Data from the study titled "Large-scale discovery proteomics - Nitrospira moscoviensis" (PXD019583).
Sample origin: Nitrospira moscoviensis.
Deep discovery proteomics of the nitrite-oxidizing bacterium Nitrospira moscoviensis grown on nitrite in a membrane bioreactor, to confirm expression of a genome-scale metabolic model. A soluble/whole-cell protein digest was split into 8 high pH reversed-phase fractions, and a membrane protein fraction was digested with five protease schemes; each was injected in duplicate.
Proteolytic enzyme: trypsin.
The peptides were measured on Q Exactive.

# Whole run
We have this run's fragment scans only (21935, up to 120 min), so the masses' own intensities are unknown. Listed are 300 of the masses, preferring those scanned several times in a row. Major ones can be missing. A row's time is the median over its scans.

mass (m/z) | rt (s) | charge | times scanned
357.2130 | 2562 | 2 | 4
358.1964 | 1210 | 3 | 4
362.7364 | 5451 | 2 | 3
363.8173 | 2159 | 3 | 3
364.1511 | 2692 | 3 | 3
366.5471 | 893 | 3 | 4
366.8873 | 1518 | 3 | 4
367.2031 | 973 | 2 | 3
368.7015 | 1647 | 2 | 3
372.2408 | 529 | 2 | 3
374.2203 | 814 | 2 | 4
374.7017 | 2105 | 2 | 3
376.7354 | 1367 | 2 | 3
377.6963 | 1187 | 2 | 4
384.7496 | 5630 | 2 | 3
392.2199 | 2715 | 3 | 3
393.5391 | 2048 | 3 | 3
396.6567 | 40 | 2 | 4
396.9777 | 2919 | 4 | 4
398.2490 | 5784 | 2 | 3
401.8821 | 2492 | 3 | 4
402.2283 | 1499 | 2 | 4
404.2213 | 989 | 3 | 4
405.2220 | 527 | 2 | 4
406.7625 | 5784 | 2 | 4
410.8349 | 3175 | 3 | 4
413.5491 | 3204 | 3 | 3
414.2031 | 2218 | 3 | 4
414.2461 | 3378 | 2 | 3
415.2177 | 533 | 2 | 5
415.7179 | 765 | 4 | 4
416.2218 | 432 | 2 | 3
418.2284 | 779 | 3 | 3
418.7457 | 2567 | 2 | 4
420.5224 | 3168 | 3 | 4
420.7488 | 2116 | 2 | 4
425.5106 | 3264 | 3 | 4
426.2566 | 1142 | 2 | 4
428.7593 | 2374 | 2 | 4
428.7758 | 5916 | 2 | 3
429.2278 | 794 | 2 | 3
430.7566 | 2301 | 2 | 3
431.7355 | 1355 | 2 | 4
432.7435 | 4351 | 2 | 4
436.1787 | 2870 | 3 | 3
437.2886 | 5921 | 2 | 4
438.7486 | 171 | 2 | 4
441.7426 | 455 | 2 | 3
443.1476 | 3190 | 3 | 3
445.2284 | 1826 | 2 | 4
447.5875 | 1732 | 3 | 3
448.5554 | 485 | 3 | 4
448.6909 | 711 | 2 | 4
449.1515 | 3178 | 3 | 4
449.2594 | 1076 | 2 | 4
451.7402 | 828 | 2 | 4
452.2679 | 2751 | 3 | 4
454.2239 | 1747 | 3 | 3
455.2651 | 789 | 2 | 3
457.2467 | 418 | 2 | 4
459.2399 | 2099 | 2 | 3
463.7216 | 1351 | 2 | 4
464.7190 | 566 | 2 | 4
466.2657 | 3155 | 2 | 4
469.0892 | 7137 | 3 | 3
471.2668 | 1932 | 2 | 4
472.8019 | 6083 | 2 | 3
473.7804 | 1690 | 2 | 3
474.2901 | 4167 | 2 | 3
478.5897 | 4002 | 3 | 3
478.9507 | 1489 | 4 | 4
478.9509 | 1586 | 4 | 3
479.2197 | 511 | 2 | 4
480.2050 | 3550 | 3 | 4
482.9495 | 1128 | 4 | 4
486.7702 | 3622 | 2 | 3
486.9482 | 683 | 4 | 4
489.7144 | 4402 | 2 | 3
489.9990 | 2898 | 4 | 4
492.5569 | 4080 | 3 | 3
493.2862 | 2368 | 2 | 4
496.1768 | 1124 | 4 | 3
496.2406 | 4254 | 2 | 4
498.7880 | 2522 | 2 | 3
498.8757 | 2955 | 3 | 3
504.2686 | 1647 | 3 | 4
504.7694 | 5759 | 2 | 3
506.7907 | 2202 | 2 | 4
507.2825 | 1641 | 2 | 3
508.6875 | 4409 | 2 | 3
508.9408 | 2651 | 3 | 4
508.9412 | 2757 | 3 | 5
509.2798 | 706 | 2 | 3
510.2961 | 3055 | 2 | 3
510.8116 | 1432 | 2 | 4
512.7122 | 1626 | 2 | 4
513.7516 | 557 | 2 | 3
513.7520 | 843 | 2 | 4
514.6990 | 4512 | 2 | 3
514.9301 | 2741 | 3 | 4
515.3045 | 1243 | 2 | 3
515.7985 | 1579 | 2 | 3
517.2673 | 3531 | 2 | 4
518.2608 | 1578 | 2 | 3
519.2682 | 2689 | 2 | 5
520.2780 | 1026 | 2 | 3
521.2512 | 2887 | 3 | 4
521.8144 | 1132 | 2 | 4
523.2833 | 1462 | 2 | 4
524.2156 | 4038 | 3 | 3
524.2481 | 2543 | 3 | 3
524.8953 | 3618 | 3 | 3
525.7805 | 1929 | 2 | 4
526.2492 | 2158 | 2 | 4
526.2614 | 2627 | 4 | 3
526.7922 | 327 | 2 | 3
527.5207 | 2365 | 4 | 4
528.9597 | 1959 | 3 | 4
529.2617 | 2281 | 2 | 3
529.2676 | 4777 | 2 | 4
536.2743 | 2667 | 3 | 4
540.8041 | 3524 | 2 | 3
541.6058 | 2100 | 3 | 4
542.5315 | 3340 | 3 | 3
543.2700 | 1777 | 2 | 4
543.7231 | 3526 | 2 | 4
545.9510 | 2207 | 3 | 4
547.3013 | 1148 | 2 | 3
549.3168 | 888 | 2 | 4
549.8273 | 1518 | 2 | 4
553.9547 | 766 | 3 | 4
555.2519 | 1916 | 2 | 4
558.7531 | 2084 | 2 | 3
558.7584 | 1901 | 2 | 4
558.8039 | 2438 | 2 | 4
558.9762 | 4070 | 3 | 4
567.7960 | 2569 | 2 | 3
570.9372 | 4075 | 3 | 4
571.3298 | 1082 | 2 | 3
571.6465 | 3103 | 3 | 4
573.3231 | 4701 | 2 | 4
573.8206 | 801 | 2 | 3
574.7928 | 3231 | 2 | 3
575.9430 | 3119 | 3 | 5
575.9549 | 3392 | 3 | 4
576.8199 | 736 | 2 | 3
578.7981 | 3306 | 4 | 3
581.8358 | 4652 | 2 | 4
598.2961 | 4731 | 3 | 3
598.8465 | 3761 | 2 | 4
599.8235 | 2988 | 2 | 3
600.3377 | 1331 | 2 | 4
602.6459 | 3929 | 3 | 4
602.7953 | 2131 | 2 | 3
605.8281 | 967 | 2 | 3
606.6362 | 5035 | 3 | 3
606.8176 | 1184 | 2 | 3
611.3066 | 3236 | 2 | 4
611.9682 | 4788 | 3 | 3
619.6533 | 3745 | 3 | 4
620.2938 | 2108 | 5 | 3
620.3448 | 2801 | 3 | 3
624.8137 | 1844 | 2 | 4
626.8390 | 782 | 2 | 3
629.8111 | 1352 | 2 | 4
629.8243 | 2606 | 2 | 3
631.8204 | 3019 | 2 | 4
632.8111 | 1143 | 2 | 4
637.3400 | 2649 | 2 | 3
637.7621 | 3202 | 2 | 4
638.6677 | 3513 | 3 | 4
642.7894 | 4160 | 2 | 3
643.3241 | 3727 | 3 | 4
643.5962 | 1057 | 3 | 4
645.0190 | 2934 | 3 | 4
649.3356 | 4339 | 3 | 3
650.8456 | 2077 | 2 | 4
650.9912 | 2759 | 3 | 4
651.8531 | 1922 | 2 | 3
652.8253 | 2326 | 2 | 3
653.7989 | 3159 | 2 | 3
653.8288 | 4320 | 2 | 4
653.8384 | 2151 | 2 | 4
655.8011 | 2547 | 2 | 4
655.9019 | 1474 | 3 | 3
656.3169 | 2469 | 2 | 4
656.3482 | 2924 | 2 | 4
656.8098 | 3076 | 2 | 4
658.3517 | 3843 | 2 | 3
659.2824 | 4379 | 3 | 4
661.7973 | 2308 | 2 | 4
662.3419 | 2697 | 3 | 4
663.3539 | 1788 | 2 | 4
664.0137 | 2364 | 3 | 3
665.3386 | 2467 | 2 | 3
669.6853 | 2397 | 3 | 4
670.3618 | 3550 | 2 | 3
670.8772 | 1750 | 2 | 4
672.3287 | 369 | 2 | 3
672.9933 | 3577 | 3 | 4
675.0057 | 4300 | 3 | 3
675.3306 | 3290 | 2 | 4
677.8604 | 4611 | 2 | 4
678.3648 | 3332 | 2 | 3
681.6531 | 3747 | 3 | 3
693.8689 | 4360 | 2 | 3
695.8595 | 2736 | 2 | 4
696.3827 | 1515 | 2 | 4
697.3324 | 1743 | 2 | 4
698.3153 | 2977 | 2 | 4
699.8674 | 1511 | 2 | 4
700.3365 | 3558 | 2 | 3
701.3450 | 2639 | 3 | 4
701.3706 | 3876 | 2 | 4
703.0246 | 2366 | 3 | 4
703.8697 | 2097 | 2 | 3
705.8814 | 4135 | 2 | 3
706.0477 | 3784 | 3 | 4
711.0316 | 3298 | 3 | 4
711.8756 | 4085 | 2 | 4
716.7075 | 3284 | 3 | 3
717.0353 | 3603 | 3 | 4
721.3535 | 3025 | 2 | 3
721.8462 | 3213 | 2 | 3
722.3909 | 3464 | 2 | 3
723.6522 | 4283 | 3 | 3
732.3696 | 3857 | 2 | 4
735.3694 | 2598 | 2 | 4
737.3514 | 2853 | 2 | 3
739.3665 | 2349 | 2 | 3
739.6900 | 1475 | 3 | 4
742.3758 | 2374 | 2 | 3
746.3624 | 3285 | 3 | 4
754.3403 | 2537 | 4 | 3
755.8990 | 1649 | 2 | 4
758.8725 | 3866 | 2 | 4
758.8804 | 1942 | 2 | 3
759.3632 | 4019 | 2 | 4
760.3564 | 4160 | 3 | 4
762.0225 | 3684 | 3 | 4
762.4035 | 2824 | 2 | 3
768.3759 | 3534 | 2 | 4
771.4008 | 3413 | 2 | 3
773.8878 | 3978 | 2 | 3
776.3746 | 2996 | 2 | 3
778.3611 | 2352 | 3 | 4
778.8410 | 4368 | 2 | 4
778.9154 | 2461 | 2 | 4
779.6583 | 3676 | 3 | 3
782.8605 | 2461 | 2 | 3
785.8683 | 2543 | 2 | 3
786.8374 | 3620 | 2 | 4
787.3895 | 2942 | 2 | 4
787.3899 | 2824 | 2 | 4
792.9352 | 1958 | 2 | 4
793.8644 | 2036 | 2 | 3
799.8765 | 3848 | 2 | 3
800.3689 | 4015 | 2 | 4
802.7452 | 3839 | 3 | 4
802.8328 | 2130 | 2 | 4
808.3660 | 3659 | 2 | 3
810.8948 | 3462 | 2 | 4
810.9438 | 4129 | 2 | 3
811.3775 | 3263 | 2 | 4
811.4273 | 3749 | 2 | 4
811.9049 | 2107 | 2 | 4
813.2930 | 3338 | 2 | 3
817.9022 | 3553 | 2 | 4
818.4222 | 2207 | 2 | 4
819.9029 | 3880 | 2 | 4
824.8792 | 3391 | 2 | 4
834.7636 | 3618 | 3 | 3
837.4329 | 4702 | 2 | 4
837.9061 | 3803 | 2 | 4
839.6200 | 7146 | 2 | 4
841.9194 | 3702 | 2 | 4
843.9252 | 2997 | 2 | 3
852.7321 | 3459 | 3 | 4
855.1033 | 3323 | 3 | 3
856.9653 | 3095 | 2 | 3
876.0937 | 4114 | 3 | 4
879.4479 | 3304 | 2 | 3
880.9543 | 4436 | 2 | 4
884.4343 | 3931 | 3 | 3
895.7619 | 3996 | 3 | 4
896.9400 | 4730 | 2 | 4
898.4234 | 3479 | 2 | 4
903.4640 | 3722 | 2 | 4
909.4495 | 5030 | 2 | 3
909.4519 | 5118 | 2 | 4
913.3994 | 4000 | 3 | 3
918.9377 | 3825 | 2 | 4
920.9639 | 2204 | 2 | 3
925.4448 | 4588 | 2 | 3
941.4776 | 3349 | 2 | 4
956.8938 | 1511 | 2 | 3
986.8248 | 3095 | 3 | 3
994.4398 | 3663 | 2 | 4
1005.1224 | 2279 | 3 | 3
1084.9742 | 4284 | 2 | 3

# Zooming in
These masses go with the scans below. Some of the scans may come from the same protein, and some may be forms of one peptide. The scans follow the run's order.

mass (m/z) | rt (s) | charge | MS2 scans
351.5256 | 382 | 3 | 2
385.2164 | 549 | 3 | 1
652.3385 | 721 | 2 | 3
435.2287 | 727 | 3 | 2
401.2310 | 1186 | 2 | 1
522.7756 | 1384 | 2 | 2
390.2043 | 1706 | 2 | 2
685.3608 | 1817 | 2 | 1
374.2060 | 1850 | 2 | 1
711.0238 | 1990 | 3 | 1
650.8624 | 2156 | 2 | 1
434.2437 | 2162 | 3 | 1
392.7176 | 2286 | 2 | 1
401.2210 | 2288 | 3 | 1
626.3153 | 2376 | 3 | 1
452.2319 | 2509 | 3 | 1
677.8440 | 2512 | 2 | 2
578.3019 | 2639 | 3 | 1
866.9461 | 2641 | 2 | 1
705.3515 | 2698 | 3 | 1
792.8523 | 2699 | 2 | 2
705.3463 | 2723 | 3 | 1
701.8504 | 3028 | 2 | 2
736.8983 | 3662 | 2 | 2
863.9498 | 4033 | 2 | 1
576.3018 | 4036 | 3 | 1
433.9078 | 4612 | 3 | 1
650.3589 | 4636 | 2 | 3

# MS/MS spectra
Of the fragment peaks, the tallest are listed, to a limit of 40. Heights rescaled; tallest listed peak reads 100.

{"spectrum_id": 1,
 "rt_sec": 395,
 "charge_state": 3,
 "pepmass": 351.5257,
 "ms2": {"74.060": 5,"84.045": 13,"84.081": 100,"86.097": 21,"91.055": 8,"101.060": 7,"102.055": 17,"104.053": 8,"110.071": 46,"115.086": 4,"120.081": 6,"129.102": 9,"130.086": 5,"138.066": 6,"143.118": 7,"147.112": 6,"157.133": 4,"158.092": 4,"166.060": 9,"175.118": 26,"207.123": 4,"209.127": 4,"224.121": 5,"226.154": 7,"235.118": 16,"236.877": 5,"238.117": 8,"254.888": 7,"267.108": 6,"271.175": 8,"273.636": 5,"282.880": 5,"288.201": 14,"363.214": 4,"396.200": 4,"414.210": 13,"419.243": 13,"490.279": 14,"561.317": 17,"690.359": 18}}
Matched peaks: 175.118 y1, 288.201 y2, 419.243 y3, 490.279 y4, 561.317 y5, 690.359 y6, 414.210 y7++, 226.154 b2, 363.214 b3, 158.092 y1-NH3, 271.175 y2-NH3, 209.127 b2-NH3, 238.117 b4-NH3++, 273.636 b5-NH3++, 207.123 PH-CO internal, 235.118 PH internal, 267.108 HE internal, 84.045 immonium E-H2O, 84.081 immonium K-NH3, 86.097 immonium L/I, 102.055 immonium E, 104.053 immonium M, 110.071 immonium H
Possible sequences:
1. KPHEAAMLR (confidence 0.99)
Source protein: DNA gyrase subunit B (gyrB, A0A0K2G792)

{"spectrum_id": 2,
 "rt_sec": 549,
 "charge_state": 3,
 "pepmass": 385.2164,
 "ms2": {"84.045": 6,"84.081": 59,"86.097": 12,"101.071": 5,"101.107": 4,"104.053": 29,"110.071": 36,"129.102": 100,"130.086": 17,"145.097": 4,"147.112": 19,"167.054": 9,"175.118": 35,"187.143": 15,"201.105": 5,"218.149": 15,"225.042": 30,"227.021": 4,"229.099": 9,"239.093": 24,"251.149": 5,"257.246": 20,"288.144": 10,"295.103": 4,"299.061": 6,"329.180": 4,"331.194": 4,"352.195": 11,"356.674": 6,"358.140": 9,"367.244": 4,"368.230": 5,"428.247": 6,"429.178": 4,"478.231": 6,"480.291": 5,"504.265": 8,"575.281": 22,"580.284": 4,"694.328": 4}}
Matched peaks: 147.112 y1, 218.149 y2, 478.231 y4, 575.281 y5, 288.144 y5++, 356.674 y6++, 352.195 y9+++, 504.265 b9++, 129.102 y1-H2O, 130.086 y1-NH3, 329.180 y3-H2O, 694.328 y6-H2O, 358.140 PME internal, 429.178 PMEA internal, 480.291 KTLH internal, 84.045 immonium E-H2O, 84.081 immonium K-NH3, 86.097 immonium L/I, 101.107 immonium K, 104.053 immonium M, 110.071 immonium H
Possible sequences:
1. VKTLHPMEAK (confidence 0.99)
Source protein: Tyrosine--tRNA ligase (tyrS, A0A0K2GCB0)

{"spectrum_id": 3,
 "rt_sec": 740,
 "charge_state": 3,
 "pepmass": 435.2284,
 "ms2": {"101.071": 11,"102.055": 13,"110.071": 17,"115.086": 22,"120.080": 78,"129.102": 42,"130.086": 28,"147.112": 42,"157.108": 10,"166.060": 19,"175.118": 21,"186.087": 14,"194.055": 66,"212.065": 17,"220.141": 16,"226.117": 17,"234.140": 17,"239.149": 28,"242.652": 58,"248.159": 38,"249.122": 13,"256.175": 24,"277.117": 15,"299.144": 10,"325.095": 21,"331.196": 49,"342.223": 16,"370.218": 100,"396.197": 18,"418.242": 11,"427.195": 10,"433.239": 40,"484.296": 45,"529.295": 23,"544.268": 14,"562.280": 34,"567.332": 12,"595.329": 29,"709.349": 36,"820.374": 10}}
Matched peaks: 147.112 y1, 248.159 y2, 433.239 y4, 562.280 y5, 709.349 y6, 256.175 b2, 370.218 b3, 234.140 b4++, 595.329 b5, 129.102 y1-H2O, 130.086 y1-NH3, 544.268 y5-H2O, 820.374 y7-NH3, 239.149 b2-NH3, 120.080 b2-NH3++, 342.223 a3, 567.332 a5, 186.087 GQ internal, 226.117 PQ internal, 249.122 FE-CO internal, 277.117 FE internal, 101.071 immonium Q, 102.055 immonium E
Possible sequences:
1. VRNPQFEGQTK (confidence 0.99)
Source protein: DNA gyrase subunit B (gyrB, A0A0K2G792)

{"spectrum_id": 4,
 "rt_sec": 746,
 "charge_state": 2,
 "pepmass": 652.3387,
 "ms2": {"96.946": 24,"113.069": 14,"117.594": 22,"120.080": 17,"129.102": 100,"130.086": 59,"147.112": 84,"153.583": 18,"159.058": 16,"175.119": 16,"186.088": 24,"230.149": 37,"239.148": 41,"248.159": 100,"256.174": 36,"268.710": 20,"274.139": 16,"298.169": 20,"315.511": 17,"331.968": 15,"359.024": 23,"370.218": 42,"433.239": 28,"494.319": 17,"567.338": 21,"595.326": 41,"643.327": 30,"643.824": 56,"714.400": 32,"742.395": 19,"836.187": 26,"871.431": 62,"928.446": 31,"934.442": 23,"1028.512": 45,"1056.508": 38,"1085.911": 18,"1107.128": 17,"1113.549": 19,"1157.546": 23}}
Same neutral mass as scan 3, in a different charge state and at about the same time. Recurring here: that scan's b2, b3, b5, y1, y2 and y4.
Matched peaks: 147.112 y1, 248.159 y2, 433.239 y4, 934.442 y8, 256.174 b2, 370.218 b3, 595.326 b5, 298.169 b5++, 742.395 b6, 871.431 b7, 928.446 b8, 1056.508 b9, 1157.546 b10, 129.102 y1-H2O, 130.086 y1-NH3, 230.149 y2-H2O, 239.148 b2-NH3, 714.400 a6, 643.327 p-H2O++, 643.824 p-NH3++, 186.088 GQ internal, 120.080 immonium F
Possible sequences:
1. VRNPQFEGQTK (confidence 0.99)
Source protein: DNA gyrase subunit B (gyrB, A0A0K2G792)

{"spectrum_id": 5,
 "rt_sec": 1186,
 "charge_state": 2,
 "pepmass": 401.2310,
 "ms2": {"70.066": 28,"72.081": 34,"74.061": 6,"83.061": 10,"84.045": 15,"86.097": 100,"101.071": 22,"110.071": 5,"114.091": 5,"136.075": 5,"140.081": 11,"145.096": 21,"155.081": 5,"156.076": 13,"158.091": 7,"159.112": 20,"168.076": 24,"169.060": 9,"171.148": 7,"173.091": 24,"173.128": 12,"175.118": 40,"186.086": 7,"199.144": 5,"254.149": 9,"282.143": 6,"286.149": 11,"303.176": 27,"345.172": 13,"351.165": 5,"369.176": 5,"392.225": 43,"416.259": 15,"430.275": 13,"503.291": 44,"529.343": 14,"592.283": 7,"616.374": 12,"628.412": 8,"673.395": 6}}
Matched peaks: 175.118 y1, 303.176 y2, 416.259 y3, 503.291 y4, 616.374 y5, 673.395 y6, 186.086 b2, 286.149 y2-NH3, 168.076 b2-H2O, 169.060 b2-NH3, 282.143 b3-NH3, 369.176 b4-NH3, 101.071 a1, 158.091 a2, 392.225 p-H2O++, 84.045 immonium Q-NH3, 86.097 immonium L/I
Possible sequences:
1. QGLSIQR (confidence 0.99)
Source protein: DNA gyrase subunit B (gyrB, A0A0K2G792)

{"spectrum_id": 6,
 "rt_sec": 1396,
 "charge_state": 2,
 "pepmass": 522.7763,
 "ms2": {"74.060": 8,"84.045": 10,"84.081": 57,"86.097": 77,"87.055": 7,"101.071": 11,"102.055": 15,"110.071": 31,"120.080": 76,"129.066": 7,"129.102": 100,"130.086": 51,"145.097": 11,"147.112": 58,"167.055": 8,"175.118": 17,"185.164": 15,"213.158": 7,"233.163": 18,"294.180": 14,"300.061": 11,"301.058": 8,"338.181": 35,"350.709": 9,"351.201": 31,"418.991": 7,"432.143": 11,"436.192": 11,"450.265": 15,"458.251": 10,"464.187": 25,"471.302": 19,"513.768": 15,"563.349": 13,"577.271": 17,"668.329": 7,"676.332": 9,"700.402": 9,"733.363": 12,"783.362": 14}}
Matched peaks: 147.112 y1, 294.180 y2, 351.201 y3, 450.265 y4, 563.349 y5, 700.402 y6, 350.709 y6++, 458.251 y9++, 129.102 y1-H2O, 130.086 y1-NH3, 464.187 b5-H2O, 577.271 b6-H2O, 676.332 b7-H2O, 733.363 b8-H2O, 102.055 a1, 513.768 p-H2O++, 185.164 LV-CO internal, 213.158 LV internal, 74.060 immonium T, 84.045 immonium E-H2O, 84.081 immonium K-NH3, 86.097 immonium L/I, 110.071 immonium H, 120.080 immonium F
Possible sequences:
1. EGGTHLVGFK (confidence 0.99)
Source protein: DNA gyrase subunit B (gyrB, A0A0K2G792)

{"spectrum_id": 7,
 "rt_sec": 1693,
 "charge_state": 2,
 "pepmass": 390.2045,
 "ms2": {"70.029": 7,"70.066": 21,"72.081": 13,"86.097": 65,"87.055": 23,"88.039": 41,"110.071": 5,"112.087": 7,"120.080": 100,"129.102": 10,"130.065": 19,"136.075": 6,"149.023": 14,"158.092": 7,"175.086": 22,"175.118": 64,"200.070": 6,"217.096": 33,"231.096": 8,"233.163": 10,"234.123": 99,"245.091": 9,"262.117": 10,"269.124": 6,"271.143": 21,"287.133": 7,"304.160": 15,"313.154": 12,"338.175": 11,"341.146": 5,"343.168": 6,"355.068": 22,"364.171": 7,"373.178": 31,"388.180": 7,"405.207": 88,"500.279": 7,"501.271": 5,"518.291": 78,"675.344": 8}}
Matched peaks: 175.118 y1, 304.160 y2, 405.207 b4, 158.092 y1-NH3, 287.133 y2-NH3, 86.097 immonium L/I, 112.087 immonium R-NH3, 120.080 immonium F
Possible sequences:
1. FGLSAER (confidence 0.75)
Source protein: Uncharacterized protein (NITMOv2_4416, A0A0K2GIM4), if the peptide is right

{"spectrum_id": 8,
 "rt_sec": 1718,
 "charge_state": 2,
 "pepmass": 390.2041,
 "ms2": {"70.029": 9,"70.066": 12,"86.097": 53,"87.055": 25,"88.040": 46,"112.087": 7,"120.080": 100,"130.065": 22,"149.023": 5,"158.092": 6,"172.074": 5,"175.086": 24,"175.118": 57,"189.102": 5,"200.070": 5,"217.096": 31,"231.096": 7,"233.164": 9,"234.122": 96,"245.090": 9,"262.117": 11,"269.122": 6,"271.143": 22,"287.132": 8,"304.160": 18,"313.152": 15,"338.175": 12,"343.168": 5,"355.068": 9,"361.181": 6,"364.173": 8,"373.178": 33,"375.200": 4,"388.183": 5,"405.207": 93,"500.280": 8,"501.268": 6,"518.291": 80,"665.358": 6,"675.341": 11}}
Matched peaks: 175.118 y1, 304.160 y2, 375.200 y3, 405.207 b4, 158.092 y1-NH3, 287.132 y2-NH3, 86.097 immonium L/I, 112.087 immonium R-NH3, 120.080 immonium F
Possible sequences:
1. FGLSAER (confidence 0.70)
Source protein: Uncharacterized protein (NITMOv2_4416, A0A0K2GIM4), if the peptide is right

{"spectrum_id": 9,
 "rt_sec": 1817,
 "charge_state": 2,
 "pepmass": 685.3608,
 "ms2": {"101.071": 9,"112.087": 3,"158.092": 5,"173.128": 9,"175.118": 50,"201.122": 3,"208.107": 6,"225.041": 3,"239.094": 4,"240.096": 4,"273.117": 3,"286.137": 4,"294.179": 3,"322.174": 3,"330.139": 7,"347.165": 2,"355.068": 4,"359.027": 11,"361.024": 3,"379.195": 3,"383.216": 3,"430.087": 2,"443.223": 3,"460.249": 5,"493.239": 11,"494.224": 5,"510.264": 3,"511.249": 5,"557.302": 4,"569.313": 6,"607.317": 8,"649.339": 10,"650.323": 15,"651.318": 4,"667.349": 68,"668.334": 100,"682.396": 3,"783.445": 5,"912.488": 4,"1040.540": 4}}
Matched peaks: 175.118 y1, 383.216 y3, 569.313 y5, 682.396 y6, 783.445 y7, 912.488 y8, 1040.540 y9, 201.122 b2, 158.092 y1-NH3, 173.128 a2, 101.071 immonium Q, 112.087 immonium R-NH3
Possible sequences:
1. SLQQETISVAHR selected as M+1 (confidence 0.98)
Source protein: Uncharacterized protein (NITMOv2_4043, A0A0K2GIK1)

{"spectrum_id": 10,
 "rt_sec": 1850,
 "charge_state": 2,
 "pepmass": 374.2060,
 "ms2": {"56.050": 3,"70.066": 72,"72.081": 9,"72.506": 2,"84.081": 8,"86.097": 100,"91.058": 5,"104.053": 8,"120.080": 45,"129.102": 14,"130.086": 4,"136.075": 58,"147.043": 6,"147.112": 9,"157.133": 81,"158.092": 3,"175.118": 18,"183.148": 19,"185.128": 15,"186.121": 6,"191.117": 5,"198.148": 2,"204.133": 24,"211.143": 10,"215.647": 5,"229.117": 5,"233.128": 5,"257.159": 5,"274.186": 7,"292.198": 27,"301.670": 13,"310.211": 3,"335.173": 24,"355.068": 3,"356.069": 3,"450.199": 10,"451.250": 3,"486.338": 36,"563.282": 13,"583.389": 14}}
Matched peaks: 147.112 y1, 204.133 y2, 335.173 y3, 450.199 y4, 563.282 y5, 185.128 b2, 129.102 y1-H2O, 130.086 y1-NH3, 186.121 y2-H2O, 157.133 a2, 229.117 LD internal, 84.081 immonium K-NH3, 86.097 immonium L/I, 104.053 immonium M
Possible sequences:
1. AILDMGK (confidence 0.99)
Source protein: DNA gyrase subunit B (gyrB, A0A0K2G792)

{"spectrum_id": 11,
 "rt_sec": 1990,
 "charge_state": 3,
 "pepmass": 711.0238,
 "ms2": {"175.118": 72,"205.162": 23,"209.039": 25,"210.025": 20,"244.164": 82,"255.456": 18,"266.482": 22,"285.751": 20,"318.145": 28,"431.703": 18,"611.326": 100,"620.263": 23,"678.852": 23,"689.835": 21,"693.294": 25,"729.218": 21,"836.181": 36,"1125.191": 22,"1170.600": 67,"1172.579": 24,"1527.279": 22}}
Matched peaks: 175.118 y1, 611.326 y6, 1170.600 y11, 431.703 b7++, 1172.579 b10, 620.263 b5-NH3
Possible sequences:
1. QLHEEPQVPNYGKPGQGPR (confidence 0.90)
Source protein: Methionine aminopeptidase (map, A0A0K2G9K7)

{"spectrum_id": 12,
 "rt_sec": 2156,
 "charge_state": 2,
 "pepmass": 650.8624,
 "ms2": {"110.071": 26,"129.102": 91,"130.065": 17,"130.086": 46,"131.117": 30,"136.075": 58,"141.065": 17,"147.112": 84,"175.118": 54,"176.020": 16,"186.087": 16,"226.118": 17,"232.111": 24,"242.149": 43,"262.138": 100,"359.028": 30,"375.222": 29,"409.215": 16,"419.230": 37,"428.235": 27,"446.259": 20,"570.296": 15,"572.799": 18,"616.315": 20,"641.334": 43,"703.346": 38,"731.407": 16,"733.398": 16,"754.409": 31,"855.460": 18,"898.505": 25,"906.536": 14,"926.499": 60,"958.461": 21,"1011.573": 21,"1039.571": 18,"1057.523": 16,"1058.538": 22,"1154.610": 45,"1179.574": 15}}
Matched peaks: 147.112 y1, 262.138 y2, 375.222 y3, 446.259 y4, 570.296 b5, 641.334 b6, 754.409 b7, 855.460 b8, 428.235 b8++, 926.499 b9, 1154.610 b11, 129.102 y1-H2O, 130.086 y1-NH3, 419.230 b8-H2O++, 898.505 a9, 242.149 VAA internal
Possible sequences:
1. NREVAAITALDK (confidence 0.99)
Source protein: Beta-N-acetylglucosaminidase (nagZ, A0A0K2G6R4)

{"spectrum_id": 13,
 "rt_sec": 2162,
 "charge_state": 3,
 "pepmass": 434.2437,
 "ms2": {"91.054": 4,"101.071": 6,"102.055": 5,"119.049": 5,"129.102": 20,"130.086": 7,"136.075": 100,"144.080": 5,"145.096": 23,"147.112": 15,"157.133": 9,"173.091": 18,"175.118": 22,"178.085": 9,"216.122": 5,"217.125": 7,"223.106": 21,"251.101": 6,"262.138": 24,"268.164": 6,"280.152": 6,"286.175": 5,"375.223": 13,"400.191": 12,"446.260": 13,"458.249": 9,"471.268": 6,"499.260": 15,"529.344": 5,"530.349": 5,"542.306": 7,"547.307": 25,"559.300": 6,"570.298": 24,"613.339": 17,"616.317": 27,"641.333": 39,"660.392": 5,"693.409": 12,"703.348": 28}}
Same neutral mass as scan 12, at another charge and at about the same time. The peaks in common include that scan's b5, b6, y1, y2, y3 and y4.
Matched peaks: 147.112 y1, 262.138 y2, 375.223 y3, 446.260 y4, 547.307 y5, 660.392 y6, 400.191 b3, 499.260 b4, 570.298 b5, 641.333 b6, 129.102 y1-H2O, 130.086 y1-NH3, 471.268 a4, 542.306 a5, 613.339 a6, 268.164 AIT-H2O internal, 286.175 AIT internal, 102.055 immonium E
Possible sequences:
1. NREVAAITALDK (confidence 0.99)
Source protein: Beta-N-acetylglucosaminidase (nagZ, A0A0K2G6R4)

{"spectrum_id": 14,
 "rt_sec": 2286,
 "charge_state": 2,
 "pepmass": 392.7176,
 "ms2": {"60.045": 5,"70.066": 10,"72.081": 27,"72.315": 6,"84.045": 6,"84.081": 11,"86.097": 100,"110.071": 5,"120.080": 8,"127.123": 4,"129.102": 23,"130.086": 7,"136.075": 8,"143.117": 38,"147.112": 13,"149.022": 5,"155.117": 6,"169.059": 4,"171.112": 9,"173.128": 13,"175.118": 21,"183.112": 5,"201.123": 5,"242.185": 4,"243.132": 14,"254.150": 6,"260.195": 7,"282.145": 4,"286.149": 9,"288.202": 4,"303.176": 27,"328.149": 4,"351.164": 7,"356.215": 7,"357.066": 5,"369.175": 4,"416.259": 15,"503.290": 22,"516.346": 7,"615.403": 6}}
Compared with scan 5, the neutral mass is about 17.03 Da lighter. The peaks in common include that scan's y1, y2, y3 and y4. Moved by the same mass: scan 5's b2 to 169.059.
Matched peaks: 175.118 y1, 303.176 y2, 416.259 y3, 503.290 y4, 169.059 b2, 282.145 b3, 369.175 b4, 286.149 y2-NH3, 351.164 b4-H2O, 84.045 a1, 254.150 a3, 143.117 GL-CO internal, 171.112 GL internal, 173.128 LS-CO internal, 183.112 LS-H2O internal, 201.123 LS internal, 60.045 immonium S, 86.097 immonium L/I
Possible sequences:
1. [Gln->pyro-Glu]-QGLSIQR (confidence 0.99)
Source protein: DNA gyrase subunit B (gyrB, A0A0K2G792)

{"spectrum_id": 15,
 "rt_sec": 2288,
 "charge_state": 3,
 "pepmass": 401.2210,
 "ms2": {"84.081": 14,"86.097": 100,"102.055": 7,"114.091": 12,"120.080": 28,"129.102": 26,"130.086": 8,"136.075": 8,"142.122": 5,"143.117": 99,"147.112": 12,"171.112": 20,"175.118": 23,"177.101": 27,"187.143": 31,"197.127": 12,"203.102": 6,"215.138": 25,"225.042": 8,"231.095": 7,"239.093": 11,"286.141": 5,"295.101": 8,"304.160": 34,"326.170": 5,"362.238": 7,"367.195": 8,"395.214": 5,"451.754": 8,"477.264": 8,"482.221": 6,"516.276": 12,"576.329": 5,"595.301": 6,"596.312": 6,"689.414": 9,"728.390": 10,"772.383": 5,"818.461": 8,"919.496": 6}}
Matched peaks: 175.118 y1, 304.160 y2, 395.214 y6++, 451.754 y7++, 516.276 y8++, 171.112 b2, 143.117 a2, 187.143 IT-CO internal, 197.127 IT-H2O internal, 215.138 IT internal, 86.097 immonium L/I, 102.055 immonium E
Possible sequences:
1. GLEITLRDER (confidence 0.99)
Source protein: DNA gyrase subunit B (gyrB, A0A0K2G792)
Likely co-fragmented peptide: AVLTELVDSKK, charge 3, m/z 401.57; its peaks: 147.112 y1, 362.238 y3, 477.264 y4, 576.329 y5, 689.414 y6, 818.461 y7

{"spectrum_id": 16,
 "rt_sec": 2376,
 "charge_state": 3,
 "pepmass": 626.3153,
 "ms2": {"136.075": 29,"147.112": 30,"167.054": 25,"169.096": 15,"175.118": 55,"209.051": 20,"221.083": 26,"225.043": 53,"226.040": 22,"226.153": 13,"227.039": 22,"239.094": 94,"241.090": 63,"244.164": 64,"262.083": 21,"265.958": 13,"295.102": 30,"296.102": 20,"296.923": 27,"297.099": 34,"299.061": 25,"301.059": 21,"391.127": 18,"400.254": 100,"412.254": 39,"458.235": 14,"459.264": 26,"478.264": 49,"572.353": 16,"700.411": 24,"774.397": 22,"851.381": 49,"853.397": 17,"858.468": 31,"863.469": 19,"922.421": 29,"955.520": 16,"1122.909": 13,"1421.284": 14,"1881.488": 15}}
Matched peaks: 175.118 y1, 858.468 y7, 955.520 y8, 478.264 y8++, 851.381 b7, 922.421 b8, 136.075 immonium Y
Possible sequences:
1. YRIDTSDAPPTELKDR (confidence 0.90)
Source protein: Uncharacterized protein (NITMOv2_4556, A0A0K2GJ21)
Likely co-fragmented peptide: M[Oxidation]NEYQIGGGLR, charge 2, m/z 627.30; its peaks: 262.083 b2, 391.127 b3, 459.264 y5, 572.353 y6, 700.411 y7, 863.469 y8

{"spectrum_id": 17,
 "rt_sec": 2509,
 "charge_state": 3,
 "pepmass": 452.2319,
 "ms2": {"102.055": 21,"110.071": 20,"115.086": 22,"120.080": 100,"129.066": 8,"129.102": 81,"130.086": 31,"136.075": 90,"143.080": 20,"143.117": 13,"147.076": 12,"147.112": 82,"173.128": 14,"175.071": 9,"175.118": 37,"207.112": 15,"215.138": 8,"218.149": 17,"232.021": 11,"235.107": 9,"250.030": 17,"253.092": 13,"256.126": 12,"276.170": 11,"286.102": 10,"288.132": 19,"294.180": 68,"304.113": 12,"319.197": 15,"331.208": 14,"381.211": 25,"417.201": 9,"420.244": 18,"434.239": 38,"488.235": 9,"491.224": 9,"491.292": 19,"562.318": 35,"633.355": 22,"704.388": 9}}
Matched peaks: 147.112 y1, 218.149 y2, 319.197 y3, 420.244 y4, 562.318 y6, 633.355 y7, 704.388 y8, 175.071 b2, 304.113 b3, 417.201 b4, 488.235 b5, 129.102 y1-H2O, 130.086 y1-NH3, 286.102 b3-H2O, 147.076 a2, 115.086 AA-CO internal, 143.080 AA internal, 207.112 AY-CO internal, 235.107 AY internal, 102.055 immonium E, 136.075 immonium Y
Possible sequences:
1. SSELAYAAAATTAK (confidence 0.99)
Source protein: Beta-N-acetylglucosaminidase (nagZ, A0A0K2G6R4)

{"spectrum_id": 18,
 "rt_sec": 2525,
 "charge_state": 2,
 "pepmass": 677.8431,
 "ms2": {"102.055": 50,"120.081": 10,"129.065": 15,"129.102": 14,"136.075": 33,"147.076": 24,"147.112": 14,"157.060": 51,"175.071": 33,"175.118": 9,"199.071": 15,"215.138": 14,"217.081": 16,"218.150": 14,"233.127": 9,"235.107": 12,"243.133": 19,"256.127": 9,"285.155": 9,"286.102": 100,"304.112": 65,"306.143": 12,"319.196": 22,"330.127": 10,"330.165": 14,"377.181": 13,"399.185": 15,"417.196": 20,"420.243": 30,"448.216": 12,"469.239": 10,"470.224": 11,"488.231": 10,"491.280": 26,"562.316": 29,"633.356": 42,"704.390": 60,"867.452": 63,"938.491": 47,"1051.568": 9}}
The same neutral mass as scan 17, in a different charge state and at about the same time. The peaks in common include scan 17's b5, y1, y2, y3, y4, y6, y7 and y8.
Matched peaks: 147.112 y1, 218.150 y2, 319.196 y3, 420.243 y4, 491.280 y5, 562.316 y6, 633.356 y7, 704.390 y8, 867.452 y9, 938.491 y10, 1051.568 y11, 175.071 b2, 304.112 b3, 417.196 b4, 488.231 b5, 129.102 y1-H2O, 157.060 b2-H2O, 286.102 b3-H2O, 399.185 b4-H2O, 470.224 b5-H2O, 147.076 a2, 199.071 SE-H2O internal, 215.138 EL-CO internal, 217.081 SE internal, 235.107 AY internal, 243.133 EL internal, 285.155 AAAA internal, 306.143 AYA internal, 330.165 SEL internal, 377.181 AYAA internal, 102.055 immonium E, 136.075 immonium Y
Possible sequences:
1. SSELAYAAAATTAK (confidence 0.99)
Source protein: Beta-N-acetylglucosaminidase (nagZ, A0A0K2G6R4)

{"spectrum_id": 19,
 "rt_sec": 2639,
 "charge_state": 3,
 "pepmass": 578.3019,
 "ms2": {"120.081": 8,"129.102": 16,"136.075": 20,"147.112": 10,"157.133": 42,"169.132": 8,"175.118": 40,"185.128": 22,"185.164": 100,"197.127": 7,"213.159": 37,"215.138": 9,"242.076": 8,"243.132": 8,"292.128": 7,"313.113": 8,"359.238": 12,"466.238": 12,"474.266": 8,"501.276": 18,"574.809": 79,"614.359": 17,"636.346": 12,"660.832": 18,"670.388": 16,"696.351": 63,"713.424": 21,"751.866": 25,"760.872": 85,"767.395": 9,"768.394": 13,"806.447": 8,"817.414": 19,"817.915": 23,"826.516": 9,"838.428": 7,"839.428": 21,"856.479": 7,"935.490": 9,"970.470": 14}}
Matched peaks: 175.118 y1, 466.238 y3, 636.346 y5, 806.447 y7, 935.490 y8, 574.809 y10++, 660.832 y12++, 696.351 y13++, 760.872 y14++, 817.414 y15++, 213.159 b2, 751.866 y14-H2O++, 185.164 a2, 157.133 LA-CO internal, 185.128 LA internal, 215.138 LE-CO internal, 243.132 LE internal, 292.128 YQ internal, 136.075 immonium Y, 817.915 y15++ M+1
Possible sequences:
1. VLEAGDGREGLAVYQR (confidence 0.99)
Source protein: Response regulator, CheY like (NITMOv2_2436, A0A0K2GDA1)

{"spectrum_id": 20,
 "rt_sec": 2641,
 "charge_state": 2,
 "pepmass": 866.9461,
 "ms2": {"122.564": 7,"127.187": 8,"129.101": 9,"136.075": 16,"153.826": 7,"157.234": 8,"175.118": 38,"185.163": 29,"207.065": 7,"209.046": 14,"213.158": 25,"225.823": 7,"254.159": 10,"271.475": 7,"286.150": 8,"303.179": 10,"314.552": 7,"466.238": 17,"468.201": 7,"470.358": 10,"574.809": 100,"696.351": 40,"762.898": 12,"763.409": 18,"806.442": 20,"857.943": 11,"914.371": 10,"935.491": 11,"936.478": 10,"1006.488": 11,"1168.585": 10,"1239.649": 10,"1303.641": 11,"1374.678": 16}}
The same neutral mass as scan 19, at another charge and at about the same time. The peaks in common include that scan's b2, y1, y3, y7, y8, y10++ and y13++.
Matched peaks: 175.118 y1, 303.179 y2, 466.238 y3, 806.442 y7, 935.491 y8, 574.809 y10++, 696.351 y13++, 213.158 b2, 1168.585 b12, 286.150 y2-NH3, 1303.641 y12-NH3, 1374.678 y13-NH3, 185.163 a2, 857.943 p-H2O++, 136.075 immonium Y
Possible sequences:
1. VLEAGDGREGLAVYQR (confidence 0.99)
Source protein: Response regulator, CheY like (NITMOv2_2436, A0A0K2GDA1)

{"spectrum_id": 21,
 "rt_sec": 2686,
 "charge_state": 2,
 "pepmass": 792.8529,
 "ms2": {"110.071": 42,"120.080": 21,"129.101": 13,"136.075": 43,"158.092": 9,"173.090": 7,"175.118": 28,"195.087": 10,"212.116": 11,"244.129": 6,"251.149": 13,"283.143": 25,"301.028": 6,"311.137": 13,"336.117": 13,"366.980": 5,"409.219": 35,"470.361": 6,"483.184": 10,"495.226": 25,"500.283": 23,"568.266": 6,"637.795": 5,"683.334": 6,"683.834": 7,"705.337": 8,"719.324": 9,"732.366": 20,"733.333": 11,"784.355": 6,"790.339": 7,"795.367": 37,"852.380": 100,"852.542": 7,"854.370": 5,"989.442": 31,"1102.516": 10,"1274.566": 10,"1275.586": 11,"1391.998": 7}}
Matched peaks: 175.118 y1, 409.219 y3, 795.367 y7, 852.380 y8, 989.442 y9, 495.226 y9++, 1102.516 y10, 1274.566 y12, 637.795 y12++, 719.324 y13++, 311.137 b2, 483.184 b4, 733.333 b6, 790.339 b7, 158.092 y1-NH3, 283.143 a2, 705.337 a6, 784.355 p-NH3++, 195.087 HG internal, 251.149 LH internal, 336.117 YGD internal, 110.071 immonium H, 120.080 immonium F, 136.075 immonium Y
Possible sequences:
1. FYGDLHGPSSDAYR (confidence 0.99)
Source protein: Glutathionylspermidine synthase pre-ATP-grasp-like domain-containing protein (NITMOv2_4077, A0A0K2GHR0)

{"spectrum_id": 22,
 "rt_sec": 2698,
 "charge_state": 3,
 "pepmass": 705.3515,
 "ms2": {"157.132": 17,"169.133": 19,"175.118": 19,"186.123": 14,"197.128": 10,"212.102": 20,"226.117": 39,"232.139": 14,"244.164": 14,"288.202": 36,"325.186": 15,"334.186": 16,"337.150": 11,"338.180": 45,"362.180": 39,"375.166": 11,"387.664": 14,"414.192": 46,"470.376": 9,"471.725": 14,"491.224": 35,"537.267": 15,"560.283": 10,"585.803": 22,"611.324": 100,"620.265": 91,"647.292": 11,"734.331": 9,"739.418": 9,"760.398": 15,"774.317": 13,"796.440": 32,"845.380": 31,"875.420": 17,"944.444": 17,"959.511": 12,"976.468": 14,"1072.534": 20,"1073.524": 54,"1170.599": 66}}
Against scan 11, this peptide measures about 17.02 Da lighter. The peaks in common include that scan's y1, y6 and y11.
Matched peaks: 175.118 y1, 611.324 y6, 739.418 y7, 796.440 y8, 959.511 y9, 1170.599 y11, 585.803 y11++, 362.180 b3, 491.224 b4, 620.265 b5, 845.380 b7, 944.444 b8, 197.128 a2, 334.186 a3, 186.123 GK internal, 212.102 PN internal, 226.117 PQ internal, 325.186 PQV internal, 375.166 PNY internal, 560.283 PNYGK internal
Possible sequences:
1. [Gln->pyro-Glu]-QLHEEPQVPNYGKPGQGPR (confidence 0.99)
Source protein: Methionine aminopeptidase (map, A0A0K2G9K7)

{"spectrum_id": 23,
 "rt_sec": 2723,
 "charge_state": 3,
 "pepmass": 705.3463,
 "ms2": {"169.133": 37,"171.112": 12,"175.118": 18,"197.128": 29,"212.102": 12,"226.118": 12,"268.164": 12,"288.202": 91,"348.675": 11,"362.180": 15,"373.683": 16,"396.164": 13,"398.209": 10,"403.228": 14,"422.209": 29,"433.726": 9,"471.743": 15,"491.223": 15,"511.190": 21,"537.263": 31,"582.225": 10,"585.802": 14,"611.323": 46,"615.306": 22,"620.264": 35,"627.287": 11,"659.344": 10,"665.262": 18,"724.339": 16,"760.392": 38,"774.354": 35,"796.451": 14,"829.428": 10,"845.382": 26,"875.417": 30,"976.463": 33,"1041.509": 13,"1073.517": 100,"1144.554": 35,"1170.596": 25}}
The same precursor as scan 22 and at about the same time. The peaks in common include that scan's b3, b4, b5, b7, y1, y6, y11 and y11++.
Matched peaks: 175.118 y1, 611.323 y6, 1170.596 y11, 585.802 y11++, 362.180 b3, 491.223 b4, 620.264 b5, 845.382 b7, 471.743 y9-NH3++, 197.128 a2
Possible sequences:
1. [Gln->pyro-Glu]-QLHEEPQVPNYGKPGQGPR (confidence 0.99)
Source protein: Methionine aminopeptidase (map, A0A0K2G9K7)

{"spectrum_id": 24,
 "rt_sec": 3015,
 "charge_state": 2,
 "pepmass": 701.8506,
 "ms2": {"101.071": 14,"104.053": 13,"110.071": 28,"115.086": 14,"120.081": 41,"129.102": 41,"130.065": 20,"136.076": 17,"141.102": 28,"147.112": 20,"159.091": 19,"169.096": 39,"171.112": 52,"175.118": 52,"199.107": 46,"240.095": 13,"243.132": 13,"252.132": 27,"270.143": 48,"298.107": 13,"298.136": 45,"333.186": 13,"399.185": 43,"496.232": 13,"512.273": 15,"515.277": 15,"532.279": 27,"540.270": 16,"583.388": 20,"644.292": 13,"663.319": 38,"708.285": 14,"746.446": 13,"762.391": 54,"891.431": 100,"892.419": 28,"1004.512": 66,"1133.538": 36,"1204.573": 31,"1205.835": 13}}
Matched peaks: 175.118 y1, 333.186 y3, 532.279 y5, 663.319 y6, 762.391 y7, 891.431 y8, 1004.512 y9, 199.107 b2, 270.143 b3, 399.185 b4, 512.273 b5, 252.132 b3-H2O, 171.112 a2, 141.102 PA-CO internal, 169.096 PA internal, 243.132 EI internal, 298.136 PAE internal, 101.071 immonium Q, 104.053 immonium M
Possible sequences:
1. TPAEIEVMAQASR (confidence 0.99)
Source protein: Methionine aminopeptidase (map, A0A0K2G9K7)

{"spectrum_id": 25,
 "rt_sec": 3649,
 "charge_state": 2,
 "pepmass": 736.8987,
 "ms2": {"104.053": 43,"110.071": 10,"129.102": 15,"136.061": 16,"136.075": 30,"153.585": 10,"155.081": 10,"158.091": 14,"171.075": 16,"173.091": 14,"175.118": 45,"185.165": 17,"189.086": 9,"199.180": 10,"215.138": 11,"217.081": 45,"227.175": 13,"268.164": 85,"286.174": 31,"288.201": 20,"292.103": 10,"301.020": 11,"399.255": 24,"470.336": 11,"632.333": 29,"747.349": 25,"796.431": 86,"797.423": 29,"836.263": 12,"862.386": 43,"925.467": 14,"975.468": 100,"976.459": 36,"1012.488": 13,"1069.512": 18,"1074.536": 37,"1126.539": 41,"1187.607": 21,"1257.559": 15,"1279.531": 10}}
Matched peaks: 175.118 y1, 288.201 y2, 632.333 y5, 862.386 y7, 975.468 y8, 1074.536 y9, 173.091 b2, 286.174 b3, 399.255 b4, 158.091 y1-NH3, 155.081 b2-H2O, 268.164 b3-H2O, 199.180 IL-CO internal, 215.138 TI internal, 227.175 IL internal
Possible sequences:
1. ATILVIDDEQSIR (confidence 0.99)
Source protein: Response regulator, CheY like (NITMOv2_2436, A0A0K2GDA1)

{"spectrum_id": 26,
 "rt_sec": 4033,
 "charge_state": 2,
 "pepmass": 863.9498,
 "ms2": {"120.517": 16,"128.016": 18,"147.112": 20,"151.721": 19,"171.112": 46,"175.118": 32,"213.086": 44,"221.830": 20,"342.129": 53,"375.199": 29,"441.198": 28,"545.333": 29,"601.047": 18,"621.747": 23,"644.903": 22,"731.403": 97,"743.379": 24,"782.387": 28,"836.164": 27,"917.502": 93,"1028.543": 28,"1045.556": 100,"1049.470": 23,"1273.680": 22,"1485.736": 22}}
Matched peaks: 175.118 y1, 545.333 y5, 731.403 y7, 917.502 y9, 1045.556 y10, 1273.680 y12, 1485.736 y14, 743.379 y14++, 171.112 b2, 1028.543 y10-NH3, 213.086 PD internal, 342.129 PDE internal, 441.198 PDEV internal
Possible sequences:
1. LGAPDEVQSVGESVIAR (confidence 0.99)
Source protein: Lipoprotein (NITMOv2_0245, A0A0K2G740)

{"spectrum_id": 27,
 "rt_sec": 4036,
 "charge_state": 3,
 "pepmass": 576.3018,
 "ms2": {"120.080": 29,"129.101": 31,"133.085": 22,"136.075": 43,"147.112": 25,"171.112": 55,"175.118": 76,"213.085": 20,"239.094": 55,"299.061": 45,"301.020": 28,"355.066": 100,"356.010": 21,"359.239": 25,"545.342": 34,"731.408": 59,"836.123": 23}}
The same neutral mass as scan 26, at another charge and at about the same time. Shared peaks include scan 26's b2, y1, y5 and y7.
Matched peaks: 175.118 y1, 359.239 y3, 545.342 y5, 731.408 y7, 171.112 b2
Possible sequences:
1. LGAPDEVQSVGESVIAR (confidence 0.90)
Source protein: Lipoprotein (NITMOv2_0245, A0A0K2G740)

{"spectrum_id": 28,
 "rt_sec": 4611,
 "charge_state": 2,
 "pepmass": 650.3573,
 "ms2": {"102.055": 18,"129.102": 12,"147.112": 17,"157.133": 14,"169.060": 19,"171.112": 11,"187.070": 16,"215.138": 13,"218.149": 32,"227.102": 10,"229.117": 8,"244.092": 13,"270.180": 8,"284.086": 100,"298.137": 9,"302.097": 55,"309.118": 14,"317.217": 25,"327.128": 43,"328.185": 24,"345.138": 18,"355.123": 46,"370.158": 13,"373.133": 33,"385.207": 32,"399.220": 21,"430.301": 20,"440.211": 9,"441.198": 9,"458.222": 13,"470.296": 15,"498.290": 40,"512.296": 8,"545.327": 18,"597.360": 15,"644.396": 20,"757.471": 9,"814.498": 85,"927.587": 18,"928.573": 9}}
Matched peaks: 147.112 y1, 218.149 y2, 317.217 y3, 430.301 y4, 545.327 y5, 644.396 y6, 757.471 y7, 814.498 y8, 927.587 y9, 187.070 b2, 302.097 b3, 373.133 b4, 129.102 y1-H2O, 169.060 b2-H2O, 284.086 b3-H2O, 355.123 b4-H2O, 102.055 a1, 345.138 a4, 171.112 IG internal, 229.117 DL internal, 244.092 GDA internal, 270.180 GLV internal, 328.185 LVD internal, 385.207 GLVD internal, 399.220 DLVA internal
Possible sequences:
1. EGDAIGLVDLVAK (confidence 0.99)
Source protein: Tyrosine--tRNA ligase (tyrS, A0A0K2GCB0)

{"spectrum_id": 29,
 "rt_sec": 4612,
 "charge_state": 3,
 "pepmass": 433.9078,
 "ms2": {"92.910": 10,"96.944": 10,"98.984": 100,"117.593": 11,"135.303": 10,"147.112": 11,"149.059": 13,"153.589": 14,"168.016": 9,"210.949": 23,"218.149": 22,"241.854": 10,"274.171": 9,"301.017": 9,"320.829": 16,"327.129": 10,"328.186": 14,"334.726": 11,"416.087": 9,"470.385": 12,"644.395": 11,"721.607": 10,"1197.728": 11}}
Same neutral mass as scan 28, in a different charge state and at about the same time. Shared peaks include scan 28's y1, y2 and y6.
Matched peaks: 147.112 y1, 218.149 y2, 644.395 y6
Possible sequences:
1. EGDAIGLVDLVAK (confidence 0.90)
Source protein: Tyrosine--tRNA ligase (tyrS, A0A0K2GCB0)

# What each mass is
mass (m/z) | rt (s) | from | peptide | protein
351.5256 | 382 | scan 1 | KPHEAAMLR | gyrB
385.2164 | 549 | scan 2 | VKTLHPMEAK | tyrS
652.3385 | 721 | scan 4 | VRNPQFEGQTK | gyrB
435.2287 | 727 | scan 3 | VRNPQFEGQTK | gyrB
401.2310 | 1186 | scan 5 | QGLSIQR | gyrB
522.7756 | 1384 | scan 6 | EGGTHLVGFK | gyrB
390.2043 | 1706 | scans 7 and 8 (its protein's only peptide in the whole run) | FGLSAER (uncertain) | Uncharacterized protein (A0A0K2GIM4), if the peptide is right (rests on one peptide)
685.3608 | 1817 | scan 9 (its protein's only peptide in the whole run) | SLQQETISVAHR selected as M+1 | Uncharacterized protein (A0A0K2GIK1) (rests on one peptide)
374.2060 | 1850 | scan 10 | AILDMGK | gyrB
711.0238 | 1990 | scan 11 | QLHEEPQVPNYGKPGQGPR | map
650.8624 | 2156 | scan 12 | NREVAAITALDK | nagZ
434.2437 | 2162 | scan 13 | NREVAAITALDK | nagZ
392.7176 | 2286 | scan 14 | [Gln->pyro-Glu]-QGLSIQR | gyrB
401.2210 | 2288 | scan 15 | GLEITLRDER | gyrB
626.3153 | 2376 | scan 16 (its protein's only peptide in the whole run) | YRIDTSDAPPTELKDR | Uncharacterized protein (A0A0K2GJ21) (rests on one peptide)
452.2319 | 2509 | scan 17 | SSELAYAAAATTAK | nagZ
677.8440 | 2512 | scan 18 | SSELAYAAAATTAK | nagZ
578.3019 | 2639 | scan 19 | VLEAGDGREGLAVYQR | Response regulator, CheY like (A0A0K2GDA1)
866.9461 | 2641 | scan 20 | VLEAGDGREGLAVYQR | Response regulator, CheY like (A0A0K2GDA1)
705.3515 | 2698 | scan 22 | [Gln->pyro-Glu]-QLHEEPQVPNYGKPGQGPR | map
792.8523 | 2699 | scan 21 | FYGDLHGPSSDAYR | Glutathionylspermidine synthase pre-ATP-grasp-like domain-containing protein (A0A0K2GHR0)
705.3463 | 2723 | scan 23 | [Gln->pyro-Glu]-QLHEEPQVPNYGKPGQGPR | map
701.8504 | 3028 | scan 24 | TPAEIEVMAQASR | map
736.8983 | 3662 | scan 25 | ATILVIDDEQSIR | Response regulator, CheY like (A0A0K2GDA1)
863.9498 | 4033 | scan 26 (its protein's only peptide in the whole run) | LGAPDEVQSVGESVIAR | Lipoprotein (A0A0K2G740) (rests on one peptide)
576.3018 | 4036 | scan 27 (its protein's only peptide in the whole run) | LGAPDEVQSVGESVIAR | Lipoprotein (A0A0K2G740) (rests on one peptide)
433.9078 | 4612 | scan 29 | EGDAIGLVDLVAK | tyrS
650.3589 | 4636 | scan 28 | EGDAIGLVDLVAK | tyrS

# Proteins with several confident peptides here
- Scans 1, 3, 4, 5, 6, 10, 14 and 15: 6 peptides of DNA gyrase subunit B (gyrB, A0A0K2G792). These scans cover residues 208-217, 286-295, 335-345, 618-626 and 743-756 of its 822 residues.
- Scans 2, 28 and 29: 2 peptides of Tyrosine--tRNA ligase (tyrS, A0A0K2GCB0). These scans cover residues 275-284 and 334-346 of its 403 residues.
- Scans 11, 22, 23 and 24: 2 peptides of Methionine aminopeptidase (map, A0A0K2G9K7). These scans cover residues 6-18 and 173-191 of its 254 residues.
- Scans 12, 13, 17 and 18: 2 peptides of Beta-N-acetylglucosaminidase (nagZ, A0A0K2G6R4). These scans cover residues 98-111 and 290-301 of its 367 residues.
- Scans 19, 20 and 25: 2 peptides of Response regulator, CheY like (NITMOv2_2436, A0A0K2GDA1). These scans cover residues 2-14 and 28-43 of its 120 residues.